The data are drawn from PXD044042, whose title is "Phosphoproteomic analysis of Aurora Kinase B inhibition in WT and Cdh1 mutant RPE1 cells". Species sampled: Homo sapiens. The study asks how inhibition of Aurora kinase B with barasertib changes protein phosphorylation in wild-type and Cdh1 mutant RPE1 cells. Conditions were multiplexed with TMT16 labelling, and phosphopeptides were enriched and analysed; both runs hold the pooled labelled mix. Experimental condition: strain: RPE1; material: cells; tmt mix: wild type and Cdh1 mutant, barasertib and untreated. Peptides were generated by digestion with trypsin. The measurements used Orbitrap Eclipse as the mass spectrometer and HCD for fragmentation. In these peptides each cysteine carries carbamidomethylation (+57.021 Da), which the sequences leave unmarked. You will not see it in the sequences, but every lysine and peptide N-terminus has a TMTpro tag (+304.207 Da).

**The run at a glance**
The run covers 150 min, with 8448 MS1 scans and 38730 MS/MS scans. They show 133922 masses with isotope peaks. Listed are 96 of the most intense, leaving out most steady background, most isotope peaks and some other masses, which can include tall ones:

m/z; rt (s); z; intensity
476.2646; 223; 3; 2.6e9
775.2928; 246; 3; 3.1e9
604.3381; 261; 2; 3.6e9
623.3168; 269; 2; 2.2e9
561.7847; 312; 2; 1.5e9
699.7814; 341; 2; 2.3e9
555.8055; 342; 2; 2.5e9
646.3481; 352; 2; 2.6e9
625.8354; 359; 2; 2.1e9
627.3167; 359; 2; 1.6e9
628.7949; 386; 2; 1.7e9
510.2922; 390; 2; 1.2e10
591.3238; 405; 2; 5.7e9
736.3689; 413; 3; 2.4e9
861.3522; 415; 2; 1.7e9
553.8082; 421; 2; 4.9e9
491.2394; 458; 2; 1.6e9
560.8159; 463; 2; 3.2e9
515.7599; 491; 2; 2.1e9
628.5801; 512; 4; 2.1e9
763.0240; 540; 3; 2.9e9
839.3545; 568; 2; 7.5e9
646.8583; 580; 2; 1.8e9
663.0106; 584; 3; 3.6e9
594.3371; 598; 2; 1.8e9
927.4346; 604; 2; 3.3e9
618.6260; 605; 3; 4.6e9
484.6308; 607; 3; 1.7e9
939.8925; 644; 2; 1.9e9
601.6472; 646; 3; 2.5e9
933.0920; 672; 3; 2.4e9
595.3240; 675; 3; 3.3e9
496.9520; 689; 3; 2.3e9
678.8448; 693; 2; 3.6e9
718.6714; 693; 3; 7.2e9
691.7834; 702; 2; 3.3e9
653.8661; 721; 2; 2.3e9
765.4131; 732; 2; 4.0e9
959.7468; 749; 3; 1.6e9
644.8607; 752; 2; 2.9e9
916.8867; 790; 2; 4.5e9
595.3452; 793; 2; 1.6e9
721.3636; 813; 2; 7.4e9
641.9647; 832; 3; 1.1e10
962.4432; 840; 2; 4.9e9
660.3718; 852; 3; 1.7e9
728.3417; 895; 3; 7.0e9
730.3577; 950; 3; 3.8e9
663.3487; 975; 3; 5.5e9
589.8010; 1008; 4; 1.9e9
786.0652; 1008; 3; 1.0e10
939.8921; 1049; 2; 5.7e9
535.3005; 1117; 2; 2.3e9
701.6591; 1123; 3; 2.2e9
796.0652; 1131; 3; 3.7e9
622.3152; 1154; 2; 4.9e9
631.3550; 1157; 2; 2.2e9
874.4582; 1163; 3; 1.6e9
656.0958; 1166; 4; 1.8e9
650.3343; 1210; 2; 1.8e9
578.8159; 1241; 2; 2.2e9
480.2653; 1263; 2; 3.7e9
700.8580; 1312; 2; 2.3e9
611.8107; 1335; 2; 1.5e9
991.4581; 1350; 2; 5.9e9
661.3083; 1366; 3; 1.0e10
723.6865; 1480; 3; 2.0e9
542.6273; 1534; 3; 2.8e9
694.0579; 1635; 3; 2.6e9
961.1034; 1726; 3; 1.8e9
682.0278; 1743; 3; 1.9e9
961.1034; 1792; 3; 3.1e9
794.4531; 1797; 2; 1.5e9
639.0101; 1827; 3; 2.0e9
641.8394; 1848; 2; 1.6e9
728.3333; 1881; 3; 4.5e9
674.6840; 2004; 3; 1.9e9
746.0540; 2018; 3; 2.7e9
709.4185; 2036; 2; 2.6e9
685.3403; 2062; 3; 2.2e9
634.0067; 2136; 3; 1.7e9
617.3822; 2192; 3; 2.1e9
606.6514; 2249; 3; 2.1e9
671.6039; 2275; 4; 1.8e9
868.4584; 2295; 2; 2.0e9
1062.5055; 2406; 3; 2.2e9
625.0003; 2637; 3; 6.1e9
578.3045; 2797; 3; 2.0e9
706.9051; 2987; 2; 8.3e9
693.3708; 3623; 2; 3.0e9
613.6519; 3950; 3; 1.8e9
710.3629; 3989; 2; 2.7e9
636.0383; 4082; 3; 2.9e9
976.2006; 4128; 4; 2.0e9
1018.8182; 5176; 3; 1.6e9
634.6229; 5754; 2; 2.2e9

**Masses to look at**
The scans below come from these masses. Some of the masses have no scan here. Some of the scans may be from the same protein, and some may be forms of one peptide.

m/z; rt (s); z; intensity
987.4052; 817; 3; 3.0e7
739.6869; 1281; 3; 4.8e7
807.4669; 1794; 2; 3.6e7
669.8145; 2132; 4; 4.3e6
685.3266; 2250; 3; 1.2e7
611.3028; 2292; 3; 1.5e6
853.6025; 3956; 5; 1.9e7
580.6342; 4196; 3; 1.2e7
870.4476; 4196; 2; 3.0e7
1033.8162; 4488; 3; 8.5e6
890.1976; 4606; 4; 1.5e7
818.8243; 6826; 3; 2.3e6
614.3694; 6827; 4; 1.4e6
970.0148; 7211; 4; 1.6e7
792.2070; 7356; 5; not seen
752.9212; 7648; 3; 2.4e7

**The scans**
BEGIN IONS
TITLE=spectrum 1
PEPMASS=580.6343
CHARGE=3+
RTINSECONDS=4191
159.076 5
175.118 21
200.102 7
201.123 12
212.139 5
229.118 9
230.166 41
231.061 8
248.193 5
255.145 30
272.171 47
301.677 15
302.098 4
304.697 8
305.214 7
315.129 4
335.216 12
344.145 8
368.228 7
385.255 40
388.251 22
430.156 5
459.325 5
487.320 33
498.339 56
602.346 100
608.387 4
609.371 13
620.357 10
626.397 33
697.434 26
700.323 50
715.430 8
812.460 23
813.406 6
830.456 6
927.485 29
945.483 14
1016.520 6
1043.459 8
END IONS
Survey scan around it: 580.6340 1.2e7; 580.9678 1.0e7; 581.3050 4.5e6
Peak labels:
602.346	b3-H3PO4
498.339	y4
700.323	b3
272.171	y2
385.255	y3
487.320	b2-H3PO4
626.397	y5
255.145	y2-NH3
927.485	y8
697.434	y6
812.460	y7
175.118	y1
945.483	b6-H3PO4
609.371	y5-NH3
201.123	internal DI-CO
229.118	internal DI
231.061	internal DD
344.145	internal DID
715.430	b4-H3PO4
1043.459	b6
368.228	y3-NH3
200.102	internal AQ
305.214	intact tag
830.456	b5-H3PO4
1016.520	b7-H3PO4
813.406	b4
430.156	internal DDAQ
315.129	internal DAQ
302.098	internal DDA
Possible peptides:
1) T[+79.9663]VDIDDAQILPR [0.99]

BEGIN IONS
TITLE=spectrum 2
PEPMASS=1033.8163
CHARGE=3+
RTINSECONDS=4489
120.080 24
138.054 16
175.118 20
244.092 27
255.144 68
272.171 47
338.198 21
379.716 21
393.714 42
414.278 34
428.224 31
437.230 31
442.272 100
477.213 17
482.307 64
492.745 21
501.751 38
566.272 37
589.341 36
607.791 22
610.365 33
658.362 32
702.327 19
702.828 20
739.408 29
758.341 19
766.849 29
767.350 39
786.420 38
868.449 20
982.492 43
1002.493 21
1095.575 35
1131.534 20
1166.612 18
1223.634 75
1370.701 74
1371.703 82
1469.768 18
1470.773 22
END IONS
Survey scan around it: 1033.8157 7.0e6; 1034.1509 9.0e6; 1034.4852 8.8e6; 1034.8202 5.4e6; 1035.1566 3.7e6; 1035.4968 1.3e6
Peak labels:
442.272	b1
1371.703	y12 13C
1223.634	y11
1370.701	y12
255.144	y2-NH3
482.307	y4
272.171	y2
982.492	y8
393.714	b4-H3PO4++
767.350	b11-H3PO4++ 13C
501.751	b6-H3PO4++
786.420	b4-H3PO4
566.272	b7-H3PO4++
589.341	b2
1095.575	y9
414.278	a1
610.365	y5
658.362	b3-H3PO4
437.230	b5-H3PO4++
766.849	b11-H3PO4++
739.408	y6
244.092	internal NE
120.080	F immonium
1470.773	y13 13C
1002.493	b6-H3PO4
868.449	y7
702.828	b10-H3PO4++ 13C
1131.534	b7-H3PO4
175.118	y1
702.327	b10-H3PO4++
1166.612	y10
1469.768	y13
477.213	b5-H2O++
Possible peptides:
1) HFS[+79.9663]QSEETGNEVFGALNEEQPLPR [0.85]
2) HFSQS[+79.9663]EETGNEVFGALNEEQPLPR [0.15]
The peaks do not settle the modification site.

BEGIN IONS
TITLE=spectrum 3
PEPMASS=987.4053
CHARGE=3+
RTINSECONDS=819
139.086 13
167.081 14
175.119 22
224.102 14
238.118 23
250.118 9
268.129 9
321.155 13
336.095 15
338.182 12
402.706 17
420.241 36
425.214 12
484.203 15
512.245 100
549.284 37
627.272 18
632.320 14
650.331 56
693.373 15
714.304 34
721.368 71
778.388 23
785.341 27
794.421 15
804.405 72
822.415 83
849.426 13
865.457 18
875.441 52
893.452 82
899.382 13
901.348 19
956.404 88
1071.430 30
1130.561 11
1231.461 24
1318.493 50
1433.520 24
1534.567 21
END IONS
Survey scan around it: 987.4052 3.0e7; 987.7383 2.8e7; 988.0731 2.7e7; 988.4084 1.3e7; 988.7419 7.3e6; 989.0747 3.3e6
Peak labels:
512.245	y4
956.404	y9
822.415	b5
893.452	b6
804.405	b5-H2O
721.368	b4
650.331	b3
875.441	b6-H2O
1318.493	y12
549.284	b2
420.241	b1
714.304	y6
1071.430	y10
785.341	y7
1433.520	y13
1231.461	y11
175.119	y1
1534.567	y14
901.348	y17-H3PO4++
865.457	a6
627.272	y5
336.095	internal PAS[+79.9663]
794.421	a5
693.373	a4
632.320	b3-H2O
321.155	y2-NH3
899.382	y8
425.214	y3
338.182	y2
1130.561	b9-H3PO4
Possible peptides:
1) DETATAPAS[+79.9663]PTTDSCDGNASDSSYR [0.95]

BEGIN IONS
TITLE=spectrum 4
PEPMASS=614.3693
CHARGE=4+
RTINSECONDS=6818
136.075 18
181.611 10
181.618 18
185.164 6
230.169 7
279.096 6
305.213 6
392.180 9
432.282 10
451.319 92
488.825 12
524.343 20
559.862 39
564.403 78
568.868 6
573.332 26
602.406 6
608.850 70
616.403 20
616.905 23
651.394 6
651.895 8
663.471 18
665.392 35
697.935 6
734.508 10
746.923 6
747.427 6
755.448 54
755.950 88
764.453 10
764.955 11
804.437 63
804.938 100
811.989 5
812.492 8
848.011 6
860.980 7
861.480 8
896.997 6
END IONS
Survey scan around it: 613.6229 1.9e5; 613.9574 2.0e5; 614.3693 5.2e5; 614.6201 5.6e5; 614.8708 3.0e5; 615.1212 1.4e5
Peak labels:
804.938	b9++ 13C
451.319	y1
755.950	b9-H3PO4++ 13C
564.403	y2
608.850	b6++
804.437	b9++
755.448	b9-H3PO4++
559.862	b6-H3PO4++
665.392	b7++
573.332	b5++
616.905	b7-H3PO4++ 13C
616.403	b7-H3PO4++
524.343	b5-H3PO4++
136.075	Y immonium
663.471	y3
488.825	b4-H3PO4++
734.508	y4
432.282	b3-H3PO4++
392.180	internal LYD
861.480	b10++ 13C
812.492	b10-H3PO4++ 13C
860.980	b10++
279.096	internal YD
305.213	intact tag
747.427	b8++ 13C
746.923	b8++
697.935	b8-H3PO4++
811.989	b10-H3PO4++
Possible peptides:
1) KGS[+79.9663]LAALYDLAVLK [0.99]

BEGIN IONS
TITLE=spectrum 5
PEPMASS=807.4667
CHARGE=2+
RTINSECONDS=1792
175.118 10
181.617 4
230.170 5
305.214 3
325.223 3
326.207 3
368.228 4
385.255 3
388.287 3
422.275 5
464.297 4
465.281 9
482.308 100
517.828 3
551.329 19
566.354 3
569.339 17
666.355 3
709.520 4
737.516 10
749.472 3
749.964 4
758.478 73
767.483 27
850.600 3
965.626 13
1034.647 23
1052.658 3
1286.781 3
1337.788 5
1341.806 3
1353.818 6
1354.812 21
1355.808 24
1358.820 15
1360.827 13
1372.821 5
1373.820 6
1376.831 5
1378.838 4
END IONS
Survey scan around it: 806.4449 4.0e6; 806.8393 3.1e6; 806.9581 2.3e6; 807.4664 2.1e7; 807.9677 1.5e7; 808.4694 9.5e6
Peak labels:
482.308	y4
758.478	precursor-H3PO4++
1034.647	b4-H3PO4
551.329	y5-H3PO4
965.626	b3
737.516	b1
175.118	y1
465.281	y4-NH3
464.297	y4-H2O
368.228	y3-NH3
709.520	a1
305.214	intact tag
850.600	b2
385.255	y3
666.355	y6-H3PO4
566.354	b5-H3PO4++
517.828	b4-H3PO4++
Possible peptides:
1) KIDS[+79.9663]PPIR [0.99]

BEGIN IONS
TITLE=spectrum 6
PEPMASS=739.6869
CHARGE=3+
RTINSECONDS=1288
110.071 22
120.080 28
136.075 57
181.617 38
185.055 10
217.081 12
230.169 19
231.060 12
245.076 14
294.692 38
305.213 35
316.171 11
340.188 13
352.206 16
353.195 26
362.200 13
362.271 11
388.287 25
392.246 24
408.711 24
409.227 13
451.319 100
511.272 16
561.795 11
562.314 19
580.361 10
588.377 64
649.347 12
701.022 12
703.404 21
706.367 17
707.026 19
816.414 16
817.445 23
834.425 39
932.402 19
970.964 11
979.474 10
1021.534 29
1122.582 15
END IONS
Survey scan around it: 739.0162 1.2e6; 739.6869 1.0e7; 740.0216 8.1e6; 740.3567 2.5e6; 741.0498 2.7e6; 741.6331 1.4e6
Peak labels:
451.319	y1
588.377	y2
136.075	Y immonium
834.425	b6-H3PO4
294.692	y2++
305.213	intact tag
1021.534	y6
120.080	F immonium
392.246	b1
817.445	y4
110.071	H immonium
703.404	y3
707.026	precursor-H3PO4+++
932.402	b6
562.314	b3-H3PO4
706.367	b5-H3PO4
511.272	y6++
352.206	y3++
1122.582	y7
409.227	y4++
649.347	b4-H3PO4
561.795	y7++
Possible peptides:
1) STS[+79.9663]SGQYTGFNDHK [0.50]
2) STSS[+79.9663]GQYTGFNDHK [0.25]
3) ST[+79.9663]SSGQYTGFNDHK [0.25]
The peaks do not settle the modification site.

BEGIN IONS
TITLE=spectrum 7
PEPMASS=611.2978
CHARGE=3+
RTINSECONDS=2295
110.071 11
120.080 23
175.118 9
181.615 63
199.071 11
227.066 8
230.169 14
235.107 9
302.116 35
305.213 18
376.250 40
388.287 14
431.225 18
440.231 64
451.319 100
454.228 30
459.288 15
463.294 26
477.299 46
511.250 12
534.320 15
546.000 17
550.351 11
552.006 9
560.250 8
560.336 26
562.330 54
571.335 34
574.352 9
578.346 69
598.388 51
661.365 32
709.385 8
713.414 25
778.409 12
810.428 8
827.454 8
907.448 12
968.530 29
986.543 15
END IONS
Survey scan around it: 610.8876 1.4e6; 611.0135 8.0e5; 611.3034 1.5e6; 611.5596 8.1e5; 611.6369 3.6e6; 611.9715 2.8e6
Peak labels:
451.319	y1
578.346	b3
598.388	y2
477.299	b2
376.250	b1
560.336	b3-H2O
713.414	y3
120.080	F immonium
305.213	intact tag
459.288	b2-H2O
778.409	b5-H3PO4
907.448	b6-H3PO4
550.351	a3
827.454	y4
709.385	b4
810.428	y4-NH3
Possible peptides:
1) ATTMS[+79.9663]ENDFK [0.99]

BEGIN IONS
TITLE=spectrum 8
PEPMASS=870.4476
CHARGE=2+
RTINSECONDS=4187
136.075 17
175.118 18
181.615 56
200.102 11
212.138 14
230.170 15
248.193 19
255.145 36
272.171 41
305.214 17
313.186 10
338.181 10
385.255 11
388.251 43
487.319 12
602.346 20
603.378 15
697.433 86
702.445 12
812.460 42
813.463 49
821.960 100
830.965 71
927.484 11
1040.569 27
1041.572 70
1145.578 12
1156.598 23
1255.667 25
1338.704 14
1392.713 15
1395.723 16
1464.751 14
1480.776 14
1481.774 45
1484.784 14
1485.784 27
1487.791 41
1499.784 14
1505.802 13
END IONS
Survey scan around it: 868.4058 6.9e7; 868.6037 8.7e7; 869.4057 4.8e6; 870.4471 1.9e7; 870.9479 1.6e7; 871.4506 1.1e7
The same neutral mass as scan 1, at another charge and at about the same time. The peaks in common include that scan's y1, y2, y3, y6, y7 and y8.
Peak labels:
697.433	y6
812.460	y7
272.171	y2
255.145	y2-NH3
1040.569	y9
602.346	b3-H3PO4
175.118	y1
305.214	intact tag
487.319	b2-H3PO4
385.255	y3
927.484	y8
313.186	internal AQI
Possible peptides:
1) T[+79.9663]VDIDDAQILPR [0.99]

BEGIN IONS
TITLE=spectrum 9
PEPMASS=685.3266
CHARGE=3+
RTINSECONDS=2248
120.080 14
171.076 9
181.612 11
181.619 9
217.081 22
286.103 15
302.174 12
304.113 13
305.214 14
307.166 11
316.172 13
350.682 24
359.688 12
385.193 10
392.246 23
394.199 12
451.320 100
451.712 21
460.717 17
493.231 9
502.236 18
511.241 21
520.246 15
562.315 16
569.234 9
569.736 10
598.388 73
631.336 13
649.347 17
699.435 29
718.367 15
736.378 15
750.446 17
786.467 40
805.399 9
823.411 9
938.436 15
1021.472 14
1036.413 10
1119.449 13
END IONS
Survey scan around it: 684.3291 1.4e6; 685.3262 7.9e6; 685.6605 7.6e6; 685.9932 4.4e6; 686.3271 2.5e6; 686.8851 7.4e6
Peak labels:
451.320	y1
598.388	y2
786.467	y4
699.435	y3
392.246	b1
217.081	internal DT
649.347	b4-H3PO4
562.315	b3-H3PO4
736.378	b5-H3PO4
938.436	b7-H3PO4
286.103	internal SDT-H2O
120.080	F immonium
305.214	intact tag
304.113	internal SDT
1119.449	b8-H2O
1036.413	b7
823.411	b6-H3PO4
Possible peptides:
1) STS[+79.9663]SSSDTMSTFK [0.40]
2) ST[+79.9663]SSSSDTMSTFK [0.20]
3) STSS[+79.9663]SSDTMSTFK [0.15]
4) STSSS[+79.9663]SDTMSTFK [0.15]
The peaks do not settle the modification site.

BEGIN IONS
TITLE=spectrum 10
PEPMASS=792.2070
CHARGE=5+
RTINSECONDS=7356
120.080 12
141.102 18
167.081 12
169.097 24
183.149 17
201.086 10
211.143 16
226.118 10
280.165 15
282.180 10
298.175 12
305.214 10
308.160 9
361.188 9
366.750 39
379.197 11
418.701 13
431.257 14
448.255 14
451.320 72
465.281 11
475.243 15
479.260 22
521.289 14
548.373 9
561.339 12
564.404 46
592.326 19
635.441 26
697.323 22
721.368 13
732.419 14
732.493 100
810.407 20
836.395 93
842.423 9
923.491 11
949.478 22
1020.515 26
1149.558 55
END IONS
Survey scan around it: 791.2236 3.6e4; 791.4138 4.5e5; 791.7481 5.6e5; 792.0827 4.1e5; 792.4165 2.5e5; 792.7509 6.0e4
Peak labels:
732.493	y4
836.395	b5
451.320	y1
1149.558	b8
564.404	y2
366.750	y4++
1020.515	b7
635.441	y3
169.097	internal AP
949.478	b6
592.326	b3
141.102	internal AP-CO
183.149	internal PL-CO
211.143	internal PL
280.165	internal PLS-H2O
521.289	b2
721.368	b4
298.175	internal PLS
201.086	internal EA
305.214	intact tag
282.180	internal APL
Possible peptides:
1) SEAEDLAEPLS[+79.9663]STEGVAPLSQAPS[+79.9663]PLAIPAIK [0.20]
2) SEAEDLAEPLSS[+79.9663]TEGVAPLSQAPS[+79.9663]PLAIPAIK [0.20]
3) SEAEDLAEPLSSTEGVAPLS[+79.9663]QAPS[+79.9663]PLAIPAIK [0.20]
4) SEAEDLAEPLSST[+79.9663]EGVAPLSQAPS[+79.9663]PLAIPAIK [0.10]
5) something unlisted [0.30]
The peaks do not settle the modification site.

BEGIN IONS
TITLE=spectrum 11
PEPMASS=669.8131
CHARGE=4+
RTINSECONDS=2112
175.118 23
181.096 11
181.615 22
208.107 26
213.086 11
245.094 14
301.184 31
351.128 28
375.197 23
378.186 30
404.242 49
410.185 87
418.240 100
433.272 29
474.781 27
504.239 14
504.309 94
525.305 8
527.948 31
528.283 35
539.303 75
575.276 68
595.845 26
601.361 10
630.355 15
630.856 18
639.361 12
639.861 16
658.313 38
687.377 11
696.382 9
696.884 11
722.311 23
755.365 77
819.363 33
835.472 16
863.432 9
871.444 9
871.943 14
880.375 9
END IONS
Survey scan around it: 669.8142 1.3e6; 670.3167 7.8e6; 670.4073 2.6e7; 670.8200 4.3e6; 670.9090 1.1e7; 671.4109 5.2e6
Peak labels:
418.240	b5++
504.309	b2
410.185	y7++
755.365	y7-CH4SO
539.303	b7++
575.276	y5
658.313	y6-CH4SO
819.363	y7
378.186	y7-CH4SO++
433.272	b1
474.781	b6++
595.845	b8++
375.197	y3
722.311	y6
175.118	y1
630.856	b9-H2O++ 13C
835.472	b5
639.861	b9++ 13C
630.355	b9-H2O++
504.239	y4
245.094	internal PM[+15.9949]
639.361	b9++
696.884	b10++ 13C
213.086	internal PD
687.377	b10-H2O++
601.361	b3
696.382	b10++
Possible peptides:
1) QAPPHIELSNSS[+79.9663]PDPM[+15.9949]AEAER [0.65]
2) QAPPHIELS[+79.9663]NSSPDPM[+15.9949]AEAER [0.20]
3) QAPPHIELSNS[+79.9663]SPDPM[+15.9949]AEAER [0.15]
The peaks do not settle the modification site.

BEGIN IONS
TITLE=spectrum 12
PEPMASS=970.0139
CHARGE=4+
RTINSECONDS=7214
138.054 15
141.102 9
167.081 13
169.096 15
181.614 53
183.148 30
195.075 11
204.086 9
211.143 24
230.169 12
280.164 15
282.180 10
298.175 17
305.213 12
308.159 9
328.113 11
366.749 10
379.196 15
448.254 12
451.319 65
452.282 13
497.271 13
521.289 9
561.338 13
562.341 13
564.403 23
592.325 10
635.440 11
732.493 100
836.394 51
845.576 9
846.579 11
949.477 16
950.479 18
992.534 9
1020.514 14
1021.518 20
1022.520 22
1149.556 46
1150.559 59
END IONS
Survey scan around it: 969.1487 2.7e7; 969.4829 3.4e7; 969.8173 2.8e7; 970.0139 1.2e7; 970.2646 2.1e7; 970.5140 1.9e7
Peak labels:
732.493	y4
451.319	y1
1150.559	b8 13C
836.394	b5
1149.556	b8
183.148	internal PL-CO
211.143	internal PL
564.403	y2
950.479	b6 13C
298.175	internal PLS
949.477	b6
280.164	internal PLS-H2O
169.096	internal AP
1020.514	b7
497.271	internal PLSQA
305.213	intact tag
635.440	y3
282.180	internal APL
592.325	b3
366.749	y4++
521.289	b2
141.102	internal AP-CO
845.576	y5
Possible peptides:
1) SEAEDLAEPLSSTEGVAPLSQAPS[+79.9663]PLAIPAIK [0.55]
2) SEAEDLAEPLS[+79.9663]STEGVAPLSQAPSPLAIPAIK [0.10]
3) SEAEDLAEPLSS[+79.9663]TEGVAPLSQAPSPLAIPAIK [0.10]
4) SEAEDLAEPLSSTEGVAPLS[+79.9663]QAPSPLAIPAIK [0.10]
5) something unlisted [0.15]
The peaks do not settle the modification site.

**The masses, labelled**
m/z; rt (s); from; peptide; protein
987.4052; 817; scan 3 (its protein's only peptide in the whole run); DETATAPAS[+79.9663]PTTDSCDGNASDSSYR; FGD4 (rests on one peptide)
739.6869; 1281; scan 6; STS[+79.9663]SGQYTGFNDHK (site uncertain); SRGAP1
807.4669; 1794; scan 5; KIDS[+79.9663]PPIR; SRGAP1
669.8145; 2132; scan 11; QAPPHIELSNSS[+79.9663]PDPM[+15.9949]AEAER (site uncertain); PALM2AKAP2
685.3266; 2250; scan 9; STS[+79.9663]SSSDTMSTFK (site uncertain); SRGAP1
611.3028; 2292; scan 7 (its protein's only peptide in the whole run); ATTMS[+79.9663]ENDFK; JAM2 (rests on one peptide)
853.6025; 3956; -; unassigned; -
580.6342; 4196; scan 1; T[+79.9663]VDIDDAQILPR; RALGAPA1
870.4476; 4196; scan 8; T[+79.9663]VDIDDAQILPR; RALGAPA1
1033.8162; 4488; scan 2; HFS[+79.9663]QSEETGNEVFGALNEEQPLPR (site uncertain); RALGAPA1
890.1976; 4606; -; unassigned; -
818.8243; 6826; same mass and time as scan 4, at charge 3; KGS[+79.9663]LAALYDLAVLK; NFRKB
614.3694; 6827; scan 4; KGS[+79.9663]LAALYDLAVLK; NFRKB
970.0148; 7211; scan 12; SEAEDLAEPLSSTEGVAPLSQAPS[+79.9663]PLAIPAIK (site uncertain); NFRKB
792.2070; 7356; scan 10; SEAEDLAEPLS[+79.9663]STEGVAPLSQAPS[+79.9663]PLAIPAIK (only a guess); NFRKB, if the peptide is right
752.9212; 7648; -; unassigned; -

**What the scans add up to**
- Scans 1, 2 and 8: 2 peptides of Ral GTPase-activating protein subunit alpha-1 (RALGAPA1, Q6GYQ0). These scans cover residues 754-765 and 771-794 of its 2036 residues.
- Scans 4 and 12: 2 peptides of Nuclear factor related to kappa-B-binding protein (NFRKB, Q6P4R8). These scans cover residues 296-309 and 328-359 of its 1299 residues. Scan 10 may belong here too.
- Scans 5, 6 and 9: 3 peptides of SLIT-ROBO Rho GTPase-activating protein 1 (SRGAP1, Q7Z6B7). These scans cover residues 929-936, 938-951 and 1027-1039 of its 1085 residues.